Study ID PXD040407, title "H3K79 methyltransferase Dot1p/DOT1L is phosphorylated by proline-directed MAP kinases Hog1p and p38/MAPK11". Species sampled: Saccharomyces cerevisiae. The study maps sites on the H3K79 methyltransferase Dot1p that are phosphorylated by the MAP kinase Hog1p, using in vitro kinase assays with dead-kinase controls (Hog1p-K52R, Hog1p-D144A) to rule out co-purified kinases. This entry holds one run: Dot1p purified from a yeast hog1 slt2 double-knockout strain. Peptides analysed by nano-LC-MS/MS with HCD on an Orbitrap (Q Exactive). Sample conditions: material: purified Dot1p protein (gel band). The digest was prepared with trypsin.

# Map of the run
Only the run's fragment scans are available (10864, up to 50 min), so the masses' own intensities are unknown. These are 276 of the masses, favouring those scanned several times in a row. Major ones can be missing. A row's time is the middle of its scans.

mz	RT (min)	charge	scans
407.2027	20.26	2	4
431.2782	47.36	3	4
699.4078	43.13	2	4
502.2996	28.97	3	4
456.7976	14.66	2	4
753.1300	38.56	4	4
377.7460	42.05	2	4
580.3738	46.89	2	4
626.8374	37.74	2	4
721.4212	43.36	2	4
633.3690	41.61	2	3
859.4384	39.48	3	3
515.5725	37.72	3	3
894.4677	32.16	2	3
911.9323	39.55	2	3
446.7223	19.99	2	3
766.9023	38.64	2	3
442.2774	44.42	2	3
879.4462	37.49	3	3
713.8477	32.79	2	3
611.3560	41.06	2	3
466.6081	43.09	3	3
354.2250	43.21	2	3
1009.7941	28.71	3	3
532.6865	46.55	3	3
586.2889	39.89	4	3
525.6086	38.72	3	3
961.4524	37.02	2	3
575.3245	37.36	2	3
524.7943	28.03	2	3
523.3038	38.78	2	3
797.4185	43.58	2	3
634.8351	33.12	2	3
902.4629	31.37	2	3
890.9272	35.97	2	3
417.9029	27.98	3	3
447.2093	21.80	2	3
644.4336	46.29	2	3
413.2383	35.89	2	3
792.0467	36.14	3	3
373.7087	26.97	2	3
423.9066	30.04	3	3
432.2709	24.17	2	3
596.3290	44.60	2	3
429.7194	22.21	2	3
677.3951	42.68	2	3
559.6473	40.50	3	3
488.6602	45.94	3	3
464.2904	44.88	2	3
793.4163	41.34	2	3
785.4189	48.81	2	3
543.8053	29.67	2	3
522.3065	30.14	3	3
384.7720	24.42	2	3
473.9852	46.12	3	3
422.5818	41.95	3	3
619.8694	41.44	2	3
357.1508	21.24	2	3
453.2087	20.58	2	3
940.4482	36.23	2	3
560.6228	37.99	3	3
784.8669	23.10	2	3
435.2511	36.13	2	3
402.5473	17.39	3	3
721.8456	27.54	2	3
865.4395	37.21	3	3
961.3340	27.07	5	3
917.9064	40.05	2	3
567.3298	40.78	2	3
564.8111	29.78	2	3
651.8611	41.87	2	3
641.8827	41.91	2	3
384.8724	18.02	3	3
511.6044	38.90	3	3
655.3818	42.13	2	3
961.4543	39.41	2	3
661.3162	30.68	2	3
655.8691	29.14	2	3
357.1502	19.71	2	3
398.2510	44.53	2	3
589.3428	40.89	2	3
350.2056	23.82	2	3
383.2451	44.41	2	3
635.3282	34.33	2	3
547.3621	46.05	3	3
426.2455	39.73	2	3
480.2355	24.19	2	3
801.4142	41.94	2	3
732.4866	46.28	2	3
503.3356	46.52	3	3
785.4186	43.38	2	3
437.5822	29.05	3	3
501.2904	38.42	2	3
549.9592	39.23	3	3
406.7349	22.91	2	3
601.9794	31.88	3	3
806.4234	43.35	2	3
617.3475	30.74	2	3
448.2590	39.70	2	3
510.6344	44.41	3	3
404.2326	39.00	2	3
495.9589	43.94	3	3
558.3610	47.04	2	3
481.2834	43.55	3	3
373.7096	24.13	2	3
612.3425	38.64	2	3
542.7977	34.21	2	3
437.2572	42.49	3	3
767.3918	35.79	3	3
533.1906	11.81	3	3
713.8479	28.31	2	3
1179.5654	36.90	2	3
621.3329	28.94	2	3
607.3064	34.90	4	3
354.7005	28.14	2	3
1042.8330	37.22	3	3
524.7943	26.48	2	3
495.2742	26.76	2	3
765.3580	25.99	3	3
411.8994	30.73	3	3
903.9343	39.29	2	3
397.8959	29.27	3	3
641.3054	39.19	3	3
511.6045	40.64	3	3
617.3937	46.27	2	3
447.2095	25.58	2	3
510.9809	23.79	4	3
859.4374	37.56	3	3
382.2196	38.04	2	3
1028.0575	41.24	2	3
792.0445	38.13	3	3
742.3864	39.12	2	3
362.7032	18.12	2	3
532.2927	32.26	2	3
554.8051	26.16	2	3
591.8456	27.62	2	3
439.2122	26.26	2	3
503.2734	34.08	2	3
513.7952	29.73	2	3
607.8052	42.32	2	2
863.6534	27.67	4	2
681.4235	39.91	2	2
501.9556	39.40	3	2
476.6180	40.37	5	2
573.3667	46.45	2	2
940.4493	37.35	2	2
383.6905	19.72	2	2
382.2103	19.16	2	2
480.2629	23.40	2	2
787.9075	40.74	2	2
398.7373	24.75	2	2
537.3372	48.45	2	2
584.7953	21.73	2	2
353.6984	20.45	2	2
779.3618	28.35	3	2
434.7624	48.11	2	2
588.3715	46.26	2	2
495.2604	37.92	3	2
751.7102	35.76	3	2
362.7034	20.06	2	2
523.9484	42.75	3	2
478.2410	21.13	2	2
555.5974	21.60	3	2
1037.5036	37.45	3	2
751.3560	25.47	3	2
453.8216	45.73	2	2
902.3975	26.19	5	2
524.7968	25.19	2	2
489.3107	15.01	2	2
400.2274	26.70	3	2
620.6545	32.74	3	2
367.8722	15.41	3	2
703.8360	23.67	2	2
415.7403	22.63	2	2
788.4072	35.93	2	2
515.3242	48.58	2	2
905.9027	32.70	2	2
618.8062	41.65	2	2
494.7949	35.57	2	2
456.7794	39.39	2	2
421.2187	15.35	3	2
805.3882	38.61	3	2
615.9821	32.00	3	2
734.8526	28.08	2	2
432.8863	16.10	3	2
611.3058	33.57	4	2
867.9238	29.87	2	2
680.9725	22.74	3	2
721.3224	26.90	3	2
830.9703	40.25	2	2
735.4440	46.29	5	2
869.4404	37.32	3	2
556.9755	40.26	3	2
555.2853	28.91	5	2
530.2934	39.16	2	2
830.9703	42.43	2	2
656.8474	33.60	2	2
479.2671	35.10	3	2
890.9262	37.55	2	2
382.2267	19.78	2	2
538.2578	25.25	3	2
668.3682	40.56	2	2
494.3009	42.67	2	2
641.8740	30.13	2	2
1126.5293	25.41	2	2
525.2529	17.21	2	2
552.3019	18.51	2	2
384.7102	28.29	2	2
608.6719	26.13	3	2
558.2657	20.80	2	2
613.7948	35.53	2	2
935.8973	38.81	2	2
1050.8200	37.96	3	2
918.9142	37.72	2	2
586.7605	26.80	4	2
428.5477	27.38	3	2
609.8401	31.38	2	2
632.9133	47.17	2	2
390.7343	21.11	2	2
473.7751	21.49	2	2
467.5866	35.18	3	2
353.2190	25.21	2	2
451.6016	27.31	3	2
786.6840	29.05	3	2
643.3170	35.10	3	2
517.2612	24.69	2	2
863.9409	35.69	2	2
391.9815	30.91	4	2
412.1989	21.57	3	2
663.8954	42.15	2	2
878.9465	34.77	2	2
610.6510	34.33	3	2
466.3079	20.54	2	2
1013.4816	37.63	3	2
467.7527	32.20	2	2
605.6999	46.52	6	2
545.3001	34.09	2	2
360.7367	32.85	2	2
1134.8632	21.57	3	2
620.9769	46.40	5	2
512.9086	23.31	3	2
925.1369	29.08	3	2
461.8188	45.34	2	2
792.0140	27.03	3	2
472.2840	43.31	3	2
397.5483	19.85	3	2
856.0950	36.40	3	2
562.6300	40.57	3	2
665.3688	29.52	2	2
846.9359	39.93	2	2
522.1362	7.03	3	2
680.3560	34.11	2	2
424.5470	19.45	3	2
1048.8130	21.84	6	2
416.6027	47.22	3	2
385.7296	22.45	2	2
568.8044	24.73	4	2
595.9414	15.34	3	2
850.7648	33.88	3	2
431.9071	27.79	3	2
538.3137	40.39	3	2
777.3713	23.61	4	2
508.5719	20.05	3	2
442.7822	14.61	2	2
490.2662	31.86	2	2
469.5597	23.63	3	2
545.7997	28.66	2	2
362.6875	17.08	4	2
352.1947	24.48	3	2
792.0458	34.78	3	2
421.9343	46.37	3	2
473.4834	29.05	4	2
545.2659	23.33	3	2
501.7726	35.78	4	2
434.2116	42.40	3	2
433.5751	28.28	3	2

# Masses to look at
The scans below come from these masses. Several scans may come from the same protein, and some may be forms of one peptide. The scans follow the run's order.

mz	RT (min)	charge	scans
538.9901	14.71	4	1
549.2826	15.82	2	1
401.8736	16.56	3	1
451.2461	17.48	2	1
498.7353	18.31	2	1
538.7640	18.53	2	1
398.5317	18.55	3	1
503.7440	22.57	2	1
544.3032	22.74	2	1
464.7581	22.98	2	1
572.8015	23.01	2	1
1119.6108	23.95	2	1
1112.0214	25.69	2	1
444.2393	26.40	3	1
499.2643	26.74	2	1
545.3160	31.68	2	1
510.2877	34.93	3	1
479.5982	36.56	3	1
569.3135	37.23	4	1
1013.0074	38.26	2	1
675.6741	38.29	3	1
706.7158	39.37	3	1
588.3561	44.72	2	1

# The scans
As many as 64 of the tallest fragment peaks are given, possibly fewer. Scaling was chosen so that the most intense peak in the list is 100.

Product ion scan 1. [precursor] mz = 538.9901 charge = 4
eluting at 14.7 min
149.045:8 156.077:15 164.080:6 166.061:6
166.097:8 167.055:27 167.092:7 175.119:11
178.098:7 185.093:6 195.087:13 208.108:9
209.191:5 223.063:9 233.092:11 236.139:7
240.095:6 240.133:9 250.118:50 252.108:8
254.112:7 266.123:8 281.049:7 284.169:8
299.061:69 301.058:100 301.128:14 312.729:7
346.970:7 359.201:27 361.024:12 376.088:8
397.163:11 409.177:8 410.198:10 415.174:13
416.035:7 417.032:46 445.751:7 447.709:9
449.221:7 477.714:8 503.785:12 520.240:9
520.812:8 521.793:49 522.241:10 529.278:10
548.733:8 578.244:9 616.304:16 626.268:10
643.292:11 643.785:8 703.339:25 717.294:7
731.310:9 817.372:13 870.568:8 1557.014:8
Best candidate: NYHQTSHHGHHNSSTSGHK
ID confidence: very high, 99%
From: PAB1-binding protein 1 (PBP1, P53297)
Peak annotations: 250.12: a2+; 284.17: y2+; 397.16: b3-H2O+; 415.17: b3+; 477.71: y9++; 529.28: y5+; 616.30: y6+; 626.27: b5-H2O+; 643.29: y12++; 703.34: y7+; 717.29: b12-NH3++; 731.31: b6+; 817.37: y8+

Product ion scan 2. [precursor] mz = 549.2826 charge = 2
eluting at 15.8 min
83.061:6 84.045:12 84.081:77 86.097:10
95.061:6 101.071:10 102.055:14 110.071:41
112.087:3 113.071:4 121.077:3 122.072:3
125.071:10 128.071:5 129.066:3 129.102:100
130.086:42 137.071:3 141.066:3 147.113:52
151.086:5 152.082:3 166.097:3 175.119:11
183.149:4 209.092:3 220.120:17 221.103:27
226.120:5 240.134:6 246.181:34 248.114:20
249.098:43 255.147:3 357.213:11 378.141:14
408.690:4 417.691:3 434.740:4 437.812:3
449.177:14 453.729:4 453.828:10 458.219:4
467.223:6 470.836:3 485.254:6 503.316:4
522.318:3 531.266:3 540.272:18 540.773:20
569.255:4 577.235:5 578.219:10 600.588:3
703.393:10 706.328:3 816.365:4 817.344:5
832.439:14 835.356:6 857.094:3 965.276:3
Best candidate: QHEAEKEVK
ID confidence: very high, 99%
From: Cell division control protein 48 (CDC48, P25694)
Peak annotations: 84.05: imm. E-H2O; 84.08: imm. K-NH3; 101.07: a1+; 102.06: imm. E; 110.07: imm. H; 129.10: y1-H2O+; 130.09: y1-NH3+; 147.11: y1+; 246.18: y2+; 248.11: b2-H2O+; 249.10: b2-NH3+; 357.21: y3-H2O+; 378.14: b3-NH3+; 417.69: b7-H2O++; 449.18: b4-NH3+; 467.22: b8-H2O++; 485.25: y8++; 503.32: y4+; 540.27: prec-H2O++; 540.77: prec-NH3++; 577.24: b5-H2O+; 578.22: b5-NH3+; 703.39: y6+; 832.44: y7+; 835.36: b7-NH3+

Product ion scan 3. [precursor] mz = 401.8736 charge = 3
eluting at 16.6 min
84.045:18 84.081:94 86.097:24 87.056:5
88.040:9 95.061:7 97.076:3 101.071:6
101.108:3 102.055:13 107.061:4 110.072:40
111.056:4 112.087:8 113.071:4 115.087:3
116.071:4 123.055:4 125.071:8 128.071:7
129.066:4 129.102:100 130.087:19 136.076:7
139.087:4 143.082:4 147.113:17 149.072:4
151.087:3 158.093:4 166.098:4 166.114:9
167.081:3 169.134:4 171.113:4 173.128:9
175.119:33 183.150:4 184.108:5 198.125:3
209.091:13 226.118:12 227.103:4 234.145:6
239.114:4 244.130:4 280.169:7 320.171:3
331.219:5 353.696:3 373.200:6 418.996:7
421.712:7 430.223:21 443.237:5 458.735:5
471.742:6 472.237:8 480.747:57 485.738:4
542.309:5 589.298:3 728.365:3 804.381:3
Best candidate: DKTNGEVERR
ID confidence: high, 95%
From: Cell division control protein 48 (CDC48, P25694)
Peak annotations: 84.05: imm. E-H2O; 84.08: imm. K-NH3; 87.06: imm. N; 88.04: a1+; 101.11: imm. K; 102.06: imm. E; 112.09: imm. R-NH3; 158.09: y1-NH3+; 166.11: y2++; 175.12: y1+; 226.12: b2-H2O+; 227.10: b2-NH3+; 244.13: b2+; 280.17: y4++; 331.22: y2+; 373.20: y6++; 421.71: y7-NH3++; 430.22: y7++; 443.24: y3-NH3+; 471.74: y8-H2O++; 472.24: y8-NH3++; 480.75: y8++; 542.31: y4-NH3+; 728.37: y6-NH3+

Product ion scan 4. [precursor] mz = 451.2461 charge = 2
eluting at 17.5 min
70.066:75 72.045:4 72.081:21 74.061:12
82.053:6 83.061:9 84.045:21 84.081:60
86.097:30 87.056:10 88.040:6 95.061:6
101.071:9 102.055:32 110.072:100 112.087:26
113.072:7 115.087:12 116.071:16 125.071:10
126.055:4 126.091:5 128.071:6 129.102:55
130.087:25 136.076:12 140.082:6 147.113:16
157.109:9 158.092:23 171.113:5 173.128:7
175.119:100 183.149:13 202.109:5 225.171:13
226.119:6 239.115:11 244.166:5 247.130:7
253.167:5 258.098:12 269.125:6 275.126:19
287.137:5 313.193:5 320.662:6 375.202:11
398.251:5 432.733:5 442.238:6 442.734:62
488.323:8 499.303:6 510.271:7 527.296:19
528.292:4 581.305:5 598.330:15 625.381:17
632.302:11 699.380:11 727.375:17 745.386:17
Best candidate: RLQEAER
ID confidence: very high, 99%
From: PAB1-binding protein 1 (PBP1, P53297)
Peak annotations: 84.05: imm. E-H2O; 86.10: imm. L/I; 101.07: imm. Q; 102.06: imm. E; 112.09: imm. R-NH3; 157.11: y1-H2O+; 158.09: y1-NH3+; 175.12: y1+; 253.17: b2-NH3+; 287.14: y2-NH3+; 375.20: y3+; 398.25: b3+; 442.24: prec-H2O++; 442.73: prec-NH3++; 499.30: a4+; 510.27: b4-NH3+; 527.30: b4+; 581.31: b5-NH3+; 598.33: b5+; 632.30: y5+; 699.38: a6+; 727.38: b6+; 745.39: y6+

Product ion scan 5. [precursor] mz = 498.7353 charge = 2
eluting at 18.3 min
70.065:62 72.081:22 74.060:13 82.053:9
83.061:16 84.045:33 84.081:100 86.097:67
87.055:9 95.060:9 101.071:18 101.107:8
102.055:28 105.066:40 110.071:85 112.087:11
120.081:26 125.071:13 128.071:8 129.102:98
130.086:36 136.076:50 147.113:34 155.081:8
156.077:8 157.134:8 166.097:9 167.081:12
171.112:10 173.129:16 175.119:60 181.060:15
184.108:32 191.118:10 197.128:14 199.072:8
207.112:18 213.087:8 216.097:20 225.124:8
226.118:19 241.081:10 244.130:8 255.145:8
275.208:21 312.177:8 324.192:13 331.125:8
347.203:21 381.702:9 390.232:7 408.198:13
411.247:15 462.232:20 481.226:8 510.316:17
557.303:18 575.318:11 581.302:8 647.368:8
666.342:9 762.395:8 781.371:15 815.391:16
Best candidate: SQDFEDKK
ID confidence: high, 90%
From: Ubiquitin carboxyl-terminal hydrolase 14 (UBP14, P38237)
Peak annotations: 84.05: imm. E-H2O; 84.08: imm. K-NH3; 101.07: imm. Q; 101.11: imm. K; 102.06: imm. E; 120.08: imm. F; 129.10: y1-H2O+; 130.09: y1-NH3+; 147.11: y1+; 199.07: b2-NH3+; 216.10: b2+; 275.21: y2+; 331.13: b3+; 390.23: y3+; 666.34: y5+; 781.37: y6+
Probably mixed in: YADHVVHR, 2+, precursor 498.75. Ions: 175.12: y1+; 312.18: y2+; 411.25: y3+; 510.32: y4+; 647.37: y5+; 762.40: y6+

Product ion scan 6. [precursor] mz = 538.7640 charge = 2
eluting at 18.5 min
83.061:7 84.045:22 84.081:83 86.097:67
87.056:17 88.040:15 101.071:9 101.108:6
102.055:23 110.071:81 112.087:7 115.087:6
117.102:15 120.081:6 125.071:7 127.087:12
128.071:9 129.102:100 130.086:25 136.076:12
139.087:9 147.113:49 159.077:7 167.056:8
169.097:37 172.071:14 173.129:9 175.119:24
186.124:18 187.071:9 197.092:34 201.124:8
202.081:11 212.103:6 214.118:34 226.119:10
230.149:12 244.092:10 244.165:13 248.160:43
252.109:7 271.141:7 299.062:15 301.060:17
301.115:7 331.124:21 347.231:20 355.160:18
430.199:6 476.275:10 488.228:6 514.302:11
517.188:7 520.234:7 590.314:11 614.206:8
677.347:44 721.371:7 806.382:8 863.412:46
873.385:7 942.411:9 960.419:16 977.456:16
Best candidate: VNGESNEVTK
ID confidence: very high, 99%
From: PAB1-binding protein 1 (PBP1, P53297)
Peak annotations: 84.05: imm. E-H2O; 84.08: imm. K-NH3; 87.06: imm. N; 101.11: imm. K; 102.06: imm. E; 129.10: y1-H2O+; 130.09: y1-NH3+; 147.11: y1+; 186.12: a2+; 197.09: b2-NH3+; 214.12: b2+; 230.15: y2-H2O+; 248.16: y2+; 271.14: b3+; 301.12: internal-NGE; 331.12: internal-ESN; 347.23: y3+; 476.28: y4+; 590.31: y5+; 677.35: y6+; 806.38: y7+; 863.41: y8+; 960.42: y9-NH3+; 977.46: y9+

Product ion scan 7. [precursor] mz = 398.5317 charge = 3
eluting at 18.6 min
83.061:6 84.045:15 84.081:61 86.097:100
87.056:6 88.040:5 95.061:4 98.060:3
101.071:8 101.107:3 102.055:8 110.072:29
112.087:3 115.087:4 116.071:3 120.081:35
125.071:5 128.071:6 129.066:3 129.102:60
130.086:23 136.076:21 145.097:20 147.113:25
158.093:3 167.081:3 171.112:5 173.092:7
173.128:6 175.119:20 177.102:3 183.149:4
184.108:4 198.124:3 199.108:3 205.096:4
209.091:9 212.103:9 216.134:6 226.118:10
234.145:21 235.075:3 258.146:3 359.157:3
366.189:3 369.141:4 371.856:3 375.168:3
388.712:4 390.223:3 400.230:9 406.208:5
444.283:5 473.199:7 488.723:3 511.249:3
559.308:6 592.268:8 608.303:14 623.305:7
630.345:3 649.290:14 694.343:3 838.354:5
Best candidate: INKDDPNYSK
ID confidence: very high, 99%
From: PAB1-binding protein 1 (PBP1, P53297)
Peak annotations: 84.08: imm. K-NH3; 86.10: imm. L/I; 87.06: imm. N; 88.04: imm. D; 101.11: imm. K; 129.10: y1-H2O+; 130.09: y1-NH3+; 136.08: imm. Y; 147.11: y1+; 199.11: y3++; 216.13: y2-H2O+; 234.15: y2+; 359.16: internal-KDD; 375.17: internal-PNY; 473.20: internal-NKDD; 511.25: y4+; 608.30: y5+; 838.35: y7+

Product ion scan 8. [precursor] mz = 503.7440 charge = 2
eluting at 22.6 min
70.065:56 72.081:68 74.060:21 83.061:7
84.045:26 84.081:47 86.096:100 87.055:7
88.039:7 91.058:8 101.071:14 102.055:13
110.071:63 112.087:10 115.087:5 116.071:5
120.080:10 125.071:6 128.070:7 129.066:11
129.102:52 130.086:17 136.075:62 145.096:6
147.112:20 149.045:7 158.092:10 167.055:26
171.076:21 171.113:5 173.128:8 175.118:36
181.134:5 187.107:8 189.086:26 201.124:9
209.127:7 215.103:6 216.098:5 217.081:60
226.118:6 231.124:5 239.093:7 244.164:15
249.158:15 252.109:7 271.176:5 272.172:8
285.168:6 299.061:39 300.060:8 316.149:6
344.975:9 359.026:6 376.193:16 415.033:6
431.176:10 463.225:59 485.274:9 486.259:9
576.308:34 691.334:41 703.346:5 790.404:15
Best candidate: TDVDISGSGR
ID confidence: very high, 99%
From: PAB1-binding protein 1 (PBP1, P53297)
Peak annotations: 72.08: imm. V; 74.06: a1+; 86.10: imm. L/I; 88.04: imm. D; 112.09: imm. R-NH3; 158.09: y1-NH3+; 173.13: internal-IS-CO; 175.12: y1+; 187.11: internal-DV-CO; 189.09: a2+; 201.12: internal-IS; 215.10: internal-DV; 217.08: b2+; 316.15: b3+; 376.19: y4+; 431.18: b4+; 463.23: y5+; 576.31: y6+; 691.33: y7+; 790.40: y8+

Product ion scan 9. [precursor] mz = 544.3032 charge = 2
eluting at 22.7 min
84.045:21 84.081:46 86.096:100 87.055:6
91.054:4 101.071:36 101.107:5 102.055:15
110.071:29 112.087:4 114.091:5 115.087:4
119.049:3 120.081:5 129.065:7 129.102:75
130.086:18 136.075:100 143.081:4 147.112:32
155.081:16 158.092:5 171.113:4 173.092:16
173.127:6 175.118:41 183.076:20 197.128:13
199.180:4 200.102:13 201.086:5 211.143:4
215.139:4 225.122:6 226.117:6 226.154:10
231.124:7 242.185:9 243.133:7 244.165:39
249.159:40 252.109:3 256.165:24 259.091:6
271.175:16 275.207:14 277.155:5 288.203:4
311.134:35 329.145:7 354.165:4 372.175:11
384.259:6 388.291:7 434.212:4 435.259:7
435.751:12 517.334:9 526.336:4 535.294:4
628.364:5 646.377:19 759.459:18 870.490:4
Best candidate: EAQIEELKK
ID confidence: very high, 99%
From: PAB1-binding protein 1 (PBP1, P53297)
Peak annotations: 84.05: imm. E-H2O; 84.08: imm. K-NH3; 86.10: imm. L/I; 101.07: imm. Q; 101.11: imm. K; 102.06: a1+; 129.10: y1-H2O+; 130.09: y1-NH3+; 147.11: y1+; 173.09: a2+; 183.08: b2-H2O+; 201.09: b2+; 275.21: y2+; 311.13: b3-H2O+; 329.15: b3+; 354.17: internal-IEE-H2O; 372.18: internal-IEE; 388.29: y3+; 435.26: y7-H2O++; 435.75: y7-NH3++; 517.33: y4+; 535.29: prec-H2O++; 628.36: y5-H2O+; 646.38: y5+; 759.46: y6+; 870.49: y7-NH3+

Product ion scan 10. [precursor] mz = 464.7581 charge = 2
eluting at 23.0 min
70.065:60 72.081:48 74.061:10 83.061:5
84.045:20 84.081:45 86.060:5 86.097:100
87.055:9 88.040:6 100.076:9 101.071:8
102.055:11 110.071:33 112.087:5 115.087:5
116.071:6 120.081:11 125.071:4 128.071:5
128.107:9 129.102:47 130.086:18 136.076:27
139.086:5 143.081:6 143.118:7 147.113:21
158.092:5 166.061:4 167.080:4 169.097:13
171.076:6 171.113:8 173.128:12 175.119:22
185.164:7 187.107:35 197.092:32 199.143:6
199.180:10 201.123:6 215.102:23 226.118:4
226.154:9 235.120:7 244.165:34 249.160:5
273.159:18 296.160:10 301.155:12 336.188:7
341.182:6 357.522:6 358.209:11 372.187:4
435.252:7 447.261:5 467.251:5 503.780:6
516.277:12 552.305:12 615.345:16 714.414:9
Best candidate: VDVNLGPSK
ID confidence: high, 85%
Other possibilities: something unlisted - very low, 15%
From: Pre-rRNA-processing protein FHL1 (FHL1, P39521)
Peak annotations: 70.07: imm. P; 72.08: imm. V; 84.08: imm. K-NH3; 86.10: imm. L/I; 87.06: imm. N; 88.04: imm. D; 129.10: y1-H2O+; 130.09: y1-NH3+; 147.11: y1+; 187.11: a2+; 197.09: b2-H2O+; 215.10: b2+; 296.16: b3-H2O+; 615.35: y6+; 714.41: y7+

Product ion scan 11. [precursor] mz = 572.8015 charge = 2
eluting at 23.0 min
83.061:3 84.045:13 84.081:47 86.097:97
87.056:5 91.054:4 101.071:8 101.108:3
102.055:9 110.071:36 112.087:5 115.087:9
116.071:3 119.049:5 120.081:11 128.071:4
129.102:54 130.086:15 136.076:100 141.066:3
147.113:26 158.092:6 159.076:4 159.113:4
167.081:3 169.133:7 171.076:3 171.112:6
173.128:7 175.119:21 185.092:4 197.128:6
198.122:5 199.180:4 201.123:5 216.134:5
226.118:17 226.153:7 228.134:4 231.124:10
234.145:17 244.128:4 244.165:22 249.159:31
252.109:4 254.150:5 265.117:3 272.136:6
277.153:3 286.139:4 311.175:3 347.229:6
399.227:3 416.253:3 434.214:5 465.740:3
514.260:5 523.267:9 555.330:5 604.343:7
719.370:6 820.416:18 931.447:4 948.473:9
Best candidate: VPQTDLNTTR
ID confidence: very high, 99%
From: 6-phosphofructo-2-kinase 1 (PFK26, P40433)
Peak annotations: 84.05: imm. Q-NH3; 86.10: imm. L/I; 87.06: imm. N; 101.07: imm. Q; 112.09: imm. R-NH3; 158.09: y1-NH3+; 169.13: a2+; 175.12: y1+; 197.13: b2+; 465.74: y8-H2O++; 514.26: y9-H2O++; 523.27: y9++; 604.34: y5+; 719.37: y6+; 820.42: y7+; 931.45: y8-NH3+; 948.47: y8+

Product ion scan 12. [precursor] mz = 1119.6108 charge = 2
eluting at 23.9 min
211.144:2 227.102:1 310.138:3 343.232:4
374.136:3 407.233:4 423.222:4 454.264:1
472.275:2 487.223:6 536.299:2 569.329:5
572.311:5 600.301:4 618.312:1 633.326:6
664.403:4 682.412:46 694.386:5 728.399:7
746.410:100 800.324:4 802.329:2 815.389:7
Best candidate: no peptide assigned

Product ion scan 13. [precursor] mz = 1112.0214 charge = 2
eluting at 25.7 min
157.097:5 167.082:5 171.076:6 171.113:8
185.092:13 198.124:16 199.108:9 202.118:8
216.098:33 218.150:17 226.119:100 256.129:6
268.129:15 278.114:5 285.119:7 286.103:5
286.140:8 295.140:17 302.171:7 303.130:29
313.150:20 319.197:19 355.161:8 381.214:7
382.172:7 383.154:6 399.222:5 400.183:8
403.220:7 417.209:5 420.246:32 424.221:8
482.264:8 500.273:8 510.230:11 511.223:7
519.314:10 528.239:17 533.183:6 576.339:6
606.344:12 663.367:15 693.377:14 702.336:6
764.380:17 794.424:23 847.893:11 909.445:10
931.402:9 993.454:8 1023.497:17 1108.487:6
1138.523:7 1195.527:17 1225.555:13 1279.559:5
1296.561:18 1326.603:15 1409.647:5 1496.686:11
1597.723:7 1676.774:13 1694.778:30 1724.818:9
Best candidate: unassigned

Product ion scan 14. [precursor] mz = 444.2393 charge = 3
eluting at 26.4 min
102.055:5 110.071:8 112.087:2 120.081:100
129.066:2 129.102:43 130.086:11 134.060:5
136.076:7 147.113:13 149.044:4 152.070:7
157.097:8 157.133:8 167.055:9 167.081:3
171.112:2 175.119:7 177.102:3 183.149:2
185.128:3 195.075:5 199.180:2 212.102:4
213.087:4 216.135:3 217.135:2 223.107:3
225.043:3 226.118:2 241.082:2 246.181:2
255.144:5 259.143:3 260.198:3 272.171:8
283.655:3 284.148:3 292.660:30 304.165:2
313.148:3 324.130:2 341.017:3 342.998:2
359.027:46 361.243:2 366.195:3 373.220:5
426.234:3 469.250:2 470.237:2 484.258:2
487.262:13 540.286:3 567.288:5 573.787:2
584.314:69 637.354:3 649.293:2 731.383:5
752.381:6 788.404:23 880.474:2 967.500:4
Best candidate: no reliable match

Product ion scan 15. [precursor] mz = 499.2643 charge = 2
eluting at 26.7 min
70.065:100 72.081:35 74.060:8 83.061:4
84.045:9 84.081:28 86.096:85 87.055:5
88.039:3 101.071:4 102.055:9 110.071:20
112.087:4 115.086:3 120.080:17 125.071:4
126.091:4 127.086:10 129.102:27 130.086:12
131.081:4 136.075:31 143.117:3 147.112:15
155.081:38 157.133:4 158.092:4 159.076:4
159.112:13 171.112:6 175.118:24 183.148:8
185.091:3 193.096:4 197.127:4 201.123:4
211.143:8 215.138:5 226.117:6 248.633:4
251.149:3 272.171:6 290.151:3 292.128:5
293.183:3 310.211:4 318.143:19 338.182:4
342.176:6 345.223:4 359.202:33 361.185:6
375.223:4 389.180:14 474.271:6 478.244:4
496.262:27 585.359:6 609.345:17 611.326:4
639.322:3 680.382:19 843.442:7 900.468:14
Best candidate: unidentified

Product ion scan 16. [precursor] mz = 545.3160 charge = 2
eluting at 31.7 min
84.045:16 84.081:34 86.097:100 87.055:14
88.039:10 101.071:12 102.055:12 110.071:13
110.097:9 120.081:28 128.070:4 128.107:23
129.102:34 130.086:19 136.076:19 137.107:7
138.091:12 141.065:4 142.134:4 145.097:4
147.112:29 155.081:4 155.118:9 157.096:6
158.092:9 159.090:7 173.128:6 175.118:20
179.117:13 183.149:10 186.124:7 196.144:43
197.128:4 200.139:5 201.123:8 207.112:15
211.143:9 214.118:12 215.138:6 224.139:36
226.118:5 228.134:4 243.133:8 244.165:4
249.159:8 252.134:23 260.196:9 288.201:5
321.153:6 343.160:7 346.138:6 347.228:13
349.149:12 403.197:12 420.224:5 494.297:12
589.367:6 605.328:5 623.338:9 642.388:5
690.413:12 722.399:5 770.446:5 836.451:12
Best candidate: ATNLTTSLLR
ID confidence: high, 90%
From: Cyclin-dependent kinase inhibitor FAR1 (FAR1, P21268)
Peak annotations: 86.10: imm. L/I; 87.06: imm. N; 145.10: a2+; 155.08: b2-H2O+; 158.09: y1-NH3+; 175.12: y1+; 288.20: y2+; 589.37: y5+; 690.41: y6+

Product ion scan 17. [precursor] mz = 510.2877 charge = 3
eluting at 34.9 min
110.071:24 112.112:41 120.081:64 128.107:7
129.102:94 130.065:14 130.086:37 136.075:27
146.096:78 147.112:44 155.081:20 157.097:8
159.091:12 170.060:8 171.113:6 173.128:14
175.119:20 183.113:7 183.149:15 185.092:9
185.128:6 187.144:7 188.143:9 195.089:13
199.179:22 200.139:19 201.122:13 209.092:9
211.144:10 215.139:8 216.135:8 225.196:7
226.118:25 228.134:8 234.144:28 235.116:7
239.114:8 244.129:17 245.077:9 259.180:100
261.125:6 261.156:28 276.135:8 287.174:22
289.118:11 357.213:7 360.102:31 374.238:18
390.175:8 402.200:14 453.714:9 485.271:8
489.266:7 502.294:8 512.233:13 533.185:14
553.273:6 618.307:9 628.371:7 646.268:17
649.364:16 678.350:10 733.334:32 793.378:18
Best candidate: NLTHSLTLFQNLK
ID confidence: very high, 98%
From: Vacuolar protein sorting-associated protein 53 (VPS53, P47061)
Peak annotations: 110.07: imm. H; 120.08: imm. F; 129.10: y1-H2O+; 130.09: y1-NH3+; 147.11: y1+; 200.14: a2+; 228.13: b2+; 357.21: y3-NH3+; 374.24: y3+; 390.18: internal-FQN; 485.27: y4-NH3+; 502.29: y4+; 553.27: b5+; 649.36: y5+

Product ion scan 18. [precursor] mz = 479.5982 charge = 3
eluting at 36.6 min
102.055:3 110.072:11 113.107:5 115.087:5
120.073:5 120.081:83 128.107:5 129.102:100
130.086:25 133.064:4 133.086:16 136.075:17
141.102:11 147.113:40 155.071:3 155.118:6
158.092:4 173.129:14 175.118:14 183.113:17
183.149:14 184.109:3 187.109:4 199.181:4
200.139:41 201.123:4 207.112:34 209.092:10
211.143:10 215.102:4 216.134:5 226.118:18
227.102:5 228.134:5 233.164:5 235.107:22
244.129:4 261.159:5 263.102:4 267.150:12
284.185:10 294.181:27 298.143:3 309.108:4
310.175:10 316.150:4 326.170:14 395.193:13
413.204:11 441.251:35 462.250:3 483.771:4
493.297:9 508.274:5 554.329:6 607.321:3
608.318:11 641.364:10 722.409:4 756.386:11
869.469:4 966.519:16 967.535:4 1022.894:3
Best candidate: NLDKPLDSIFFK
ID confidence: very high, 99%
From: Glycerophosphocholine acyltransferase 1 (GPC1, P48236)
Peak annotations: 120.08: imm. F; 129.10: y1-H2O+; 130.09: y1-NH3+; 147.11: y1+; 200.14: a2+; 228.13: b2+; 294.18: y2+; 316.15: internal-LDS; 326.17: internal-PLD; 413.20: internal-PLDS; 441.25: y3+; 483.77: y8++; 554.33: y4+; 641.36: y5+; 756.39: y6+; 869.47: y7+; 966.52: y8+

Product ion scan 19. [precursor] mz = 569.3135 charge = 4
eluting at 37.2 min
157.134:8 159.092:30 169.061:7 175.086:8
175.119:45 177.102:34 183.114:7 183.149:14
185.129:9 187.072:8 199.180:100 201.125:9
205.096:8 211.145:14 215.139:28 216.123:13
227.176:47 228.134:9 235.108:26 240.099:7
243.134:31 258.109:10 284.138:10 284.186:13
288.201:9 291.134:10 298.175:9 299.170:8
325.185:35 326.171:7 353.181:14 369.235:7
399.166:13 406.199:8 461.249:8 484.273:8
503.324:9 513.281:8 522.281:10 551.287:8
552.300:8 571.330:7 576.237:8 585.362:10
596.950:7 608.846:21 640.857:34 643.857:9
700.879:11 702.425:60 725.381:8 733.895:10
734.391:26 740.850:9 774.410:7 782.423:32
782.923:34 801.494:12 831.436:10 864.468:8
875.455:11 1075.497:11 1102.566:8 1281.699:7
Best candidate: EGAILINPWDINHVAQSIKR
ID confidence: very high, 99%
From: Trehalose synthase complex regulatory subunit TPS3 (TPS3, P38426)
Peak annotations: 159.09: imm. W; 169.06: b2-H2O+; 175.12: y1+; 187.07: b2+; 240.10: b3-H2O+; 258.11: b3+; 299.17: internal-VAQ; 325.19: internal-INP; 353.18: b4-H2O+; 399.17: internal-PWD; 484.27: b5+; 503.32: y4+; 640.86: y11++; 702.43: y6+; 725.38: y12-NH3++; 733.90: y12++; 782.42: y13++; 782.92: y13++ iso1; 801.49: y7+

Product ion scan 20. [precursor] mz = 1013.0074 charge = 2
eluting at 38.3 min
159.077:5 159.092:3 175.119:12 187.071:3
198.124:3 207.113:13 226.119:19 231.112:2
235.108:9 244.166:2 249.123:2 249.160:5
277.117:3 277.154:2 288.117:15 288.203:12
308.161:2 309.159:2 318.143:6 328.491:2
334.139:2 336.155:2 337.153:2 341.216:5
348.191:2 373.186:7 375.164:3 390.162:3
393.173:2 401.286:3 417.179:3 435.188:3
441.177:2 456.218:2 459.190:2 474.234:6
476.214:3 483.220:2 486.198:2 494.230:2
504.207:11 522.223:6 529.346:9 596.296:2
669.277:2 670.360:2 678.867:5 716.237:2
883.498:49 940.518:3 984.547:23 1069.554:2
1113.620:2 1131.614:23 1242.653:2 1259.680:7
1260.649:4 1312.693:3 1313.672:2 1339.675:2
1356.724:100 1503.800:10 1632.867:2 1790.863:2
Best candidate: SFTGEFPQFTPQEQLIR
ID confidence: very high, 99%
From: Cyclin-dependent kinase inhibitor FAR1 (FAR1, P21268)
Peak annotations: 159.08: internal-TG; 175.12: y1+; 187.07: internal-GE; 198.12: internal-PQ-CO; 207.11: a2+; 226.12: internal-PQ; 231.11: internal-FT-H2O; 235.11: b2+; 249.12: internal-FT; 277.12: internal-EF; 288.12: internal-TGE; 288.20: y2+; 308.16: a3+; 318.14: b3-H2O+; 334.14: internal-GEF; 336.16: b3+; 373.19: internal-FPQ; 375.16: b4-H2O+; 393.17: b4+; 401.29: y3+; 435.19: internal-FTGE; 474.23: internal-PQFT; 483.22: internal-PQEQ; 504.21: b5-H2O+; 522.22: b5+; 529.35: y4+; 670.36: y11-NH3++; 678.87: y11++; 883.50: y7+; 984.55: y8+; 1131.61: y9+; 1242.65: y10-NH3+; 1259.68: y10+; 1356.72: y11+; 1503.80: y12+

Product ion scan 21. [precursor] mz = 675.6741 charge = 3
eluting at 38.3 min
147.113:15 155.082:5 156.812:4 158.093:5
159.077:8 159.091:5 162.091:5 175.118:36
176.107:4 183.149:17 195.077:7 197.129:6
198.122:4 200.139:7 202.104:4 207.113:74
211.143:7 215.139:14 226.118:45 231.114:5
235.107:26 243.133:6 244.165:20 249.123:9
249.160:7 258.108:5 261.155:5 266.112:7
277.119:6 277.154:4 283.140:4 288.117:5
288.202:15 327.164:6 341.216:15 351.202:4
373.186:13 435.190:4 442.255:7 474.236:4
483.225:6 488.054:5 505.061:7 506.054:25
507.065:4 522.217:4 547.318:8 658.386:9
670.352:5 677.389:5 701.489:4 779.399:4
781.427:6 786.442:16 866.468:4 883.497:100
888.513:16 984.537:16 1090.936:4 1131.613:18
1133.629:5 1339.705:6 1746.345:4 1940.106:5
The same neutral mass as scan 20, at another charge and at about the same time. The peaks in common include scan 20's b2+, b5+, y1+, y2+, y7+, y8+ and y9+.
Best candidate: SFTGEFPQFTPQEQLIR
ID confidence: very high, 99%
From: Cyclin-dependent kinase inhibitor FAR1 (FAR1, P21268)
Peak annotations: 158.09: y1-NH3+; 159.08: internal-TG; 175.12: y1+; 198.12: internal-PQ-CO; 207.11: a2+; 226.12: internal-PQ; 231.11: internal-FT-H2O; 235.11: b2+; 249.12: internal-FT; 258.11: internal-QE; 277.12: internal-EF; 288.12: internal-TGE; 288.20: y2+; 327.16: internal-TPQ; 373.19: internal-FPQ; 442.26: y7++; 474.24: internal-PQFT; 522.22: b5+; 658.39: y5+; 670.35: y11-NH3++; 786.44: y6+; 866.47: y7-NH3+; 883.50: y7+; 984.54: y8+; 1131.61: y9+; 1339.71: y11-NH3+

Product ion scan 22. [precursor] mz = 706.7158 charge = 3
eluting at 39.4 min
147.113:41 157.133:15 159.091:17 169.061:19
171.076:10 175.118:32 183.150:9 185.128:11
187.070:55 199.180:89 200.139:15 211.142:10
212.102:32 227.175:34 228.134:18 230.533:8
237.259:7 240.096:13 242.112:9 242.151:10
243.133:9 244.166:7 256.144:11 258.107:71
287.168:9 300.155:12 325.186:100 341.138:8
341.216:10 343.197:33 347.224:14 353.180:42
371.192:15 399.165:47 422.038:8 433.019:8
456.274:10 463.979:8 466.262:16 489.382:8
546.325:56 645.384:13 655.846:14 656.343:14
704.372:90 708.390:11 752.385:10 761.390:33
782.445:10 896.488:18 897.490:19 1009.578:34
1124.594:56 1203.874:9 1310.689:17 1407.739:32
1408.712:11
Relative to scan 19, the neutral mass is about 156.10 Da lighter. Recurring here: scan 19's b2+ and b3+. Shifted by that mass, divided by the ion's charge: scan 19's y4+ to 347.22 (y3+ here), y6+ to 546.33 (y5+ here), y7+ to 645.38 (y6+ here), y12++ to 655.85 (y11++ here), y13++ to 704.37 (y12++ here).
Best candidate: EGAILINPWDINHVAQSIK
ID confidence: very high, 99%
From: Trehalose synthase complex regulatory subunit TPS3 (TPS3, P38426)
Peak annotations: 147.11: y1+; 157.13: internal-AI-CO; 159.09: imm. W; 169.06: b2-H2O+; 185.13: internal-AI; 187.07: b2+; 199.18: internal-IL-CO; 200.14: internal-IN-CO; 212.10: internal-NP; 227.18: internal-IL; 228.13: internal-IN; 240.10: b3-H2O+; 242.15: internal-GAI; 258.11: b3+; 325.19: internal-INP; 341.22: internal-LIN; 343.20: a4+; 347.22: y3+; 353.18: b4-H2O+; 371.19: b4+; 399.17: internal-PWD; 466.26: b5-H2O+; 546.33: y5+; 645.38: y6+; 655.85: y11++; 656.34: y11++ iso1; 704.37: y12++; 752.39: y13-H2O++; 761.39: y13++; 782.45: y7+; 896.49: y8+; 897.49: y8+ iso1; 1009.58: y9+; 1124.59: y10+; 1310.69: y11+; 1407.74: y12+

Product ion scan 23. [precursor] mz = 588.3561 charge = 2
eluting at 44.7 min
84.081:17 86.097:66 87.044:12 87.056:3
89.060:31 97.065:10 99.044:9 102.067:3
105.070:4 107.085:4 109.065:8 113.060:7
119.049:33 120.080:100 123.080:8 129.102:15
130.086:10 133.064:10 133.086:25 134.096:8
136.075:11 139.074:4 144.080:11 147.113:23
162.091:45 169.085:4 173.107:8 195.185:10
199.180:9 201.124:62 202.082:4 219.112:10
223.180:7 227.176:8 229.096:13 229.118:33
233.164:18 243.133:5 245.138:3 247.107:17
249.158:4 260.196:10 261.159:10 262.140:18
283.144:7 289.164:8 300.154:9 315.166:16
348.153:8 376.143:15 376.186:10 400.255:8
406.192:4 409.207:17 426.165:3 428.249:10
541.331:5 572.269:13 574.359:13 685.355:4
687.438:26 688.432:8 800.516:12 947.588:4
Best candidate: DLFLLSNIIK
ID confidence: very high, 99%
From: Serine/threonine-protein phosphatase 4 regulatory subunit 3 (PSY2, P40164)
Peak annotations: 84.08: imm. K-NH3; 86.10: imm. L/I; 87.06: imm. N; 120.08: imm. F; 129.10: y1-H2O+; 130.09: y1-NH3+; 147.11: y1+; 201.12: a2+; 229.12: b2+; 260.20: y2+; 315.17: internal-LSN; 376.19: b3+; 428.25: internal-LLSN; 574.36: y5+; 687.44: y6+; 800.52: y7+; 947.59: y8+

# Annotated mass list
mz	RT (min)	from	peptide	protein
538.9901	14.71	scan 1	NYHQTSHHGHHNSSTSGHK	PBP1
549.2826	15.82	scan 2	QHEAEKEVK	CDC48
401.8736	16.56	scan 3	DKTNGEVERR	CDC48
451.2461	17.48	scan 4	RLQEAER	PBP1
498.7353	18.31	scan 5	SQDFEDKK	UBP14
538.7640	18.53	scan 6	VNGESNEVTK	PBP1
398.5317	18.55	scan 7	INKDDPNYSK	PBP1
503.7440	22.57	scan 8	TDVDISGSGR	PBP1
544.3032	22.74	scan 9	EAQIEELKK	PBP1
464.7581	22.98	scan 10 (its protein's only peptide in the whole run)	VDVNLGPSK	FHL1 (rests on one peptide)
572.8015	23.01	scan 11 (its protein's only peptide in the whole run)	VPQTDLNTTR	PFK26 (rests on one peptide)
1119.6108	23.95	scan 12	unknown	-
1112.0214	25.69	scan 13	unknown	-
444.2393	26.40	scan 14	unknown	-
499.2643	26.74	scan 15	unknown	-
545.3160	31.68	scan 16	ATNLTTSLLR	FAR1
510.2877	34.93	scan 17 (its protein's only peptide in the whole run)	NLTHSLTLFQNLK	VPS53 (rests on one peptide)
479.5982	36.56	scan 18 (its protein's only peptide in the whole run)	NLDKPLDSIFFK	GPC1 (rests on one peptide)
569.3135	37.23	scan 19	EGAILINPWDINHVAQSIKR	TPS3
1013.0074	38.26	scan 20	SFTGEFPQFTPQEQLIR	FAR1
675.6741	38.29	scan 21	SFTGEFPQFTPQEQLIR	FAR1
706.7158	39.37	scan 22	EGAILINPWDINHVAQSIK	TPS3
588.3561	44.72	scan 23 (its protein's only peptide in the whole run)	DLFLLSNIIK	PSY2 (rests on one peptide)

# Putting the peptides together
- Scans 1, 4, 6, 7, 8 and 9: 6 peptides of PAB1-binding protein 1 (PBP1, P53297). These scans cover residues 161-170, 173-182, 241-257, 381-389 and 704-722 of its 722 residues.
- Scans 2 and 3: 2 peptides of Cell division control protein 48 (CDC48, P25694). These scans cover residues 324-333 and 718-726 of its 835 residues.
- Scans 16, 20 and 21: 2 peptides of Cyclin-dependent kinase inhibitor FAR1 (FAR1, P21268). These scans cover residues 128-137 and 297-313 of its 830 residues.
- Scans 19 and 22: 2 peptides of Trehalose synthase complex regulatory subunit TPS3 (TPS3, P38426). These scans cover residues 708-727 of its 1054 residues.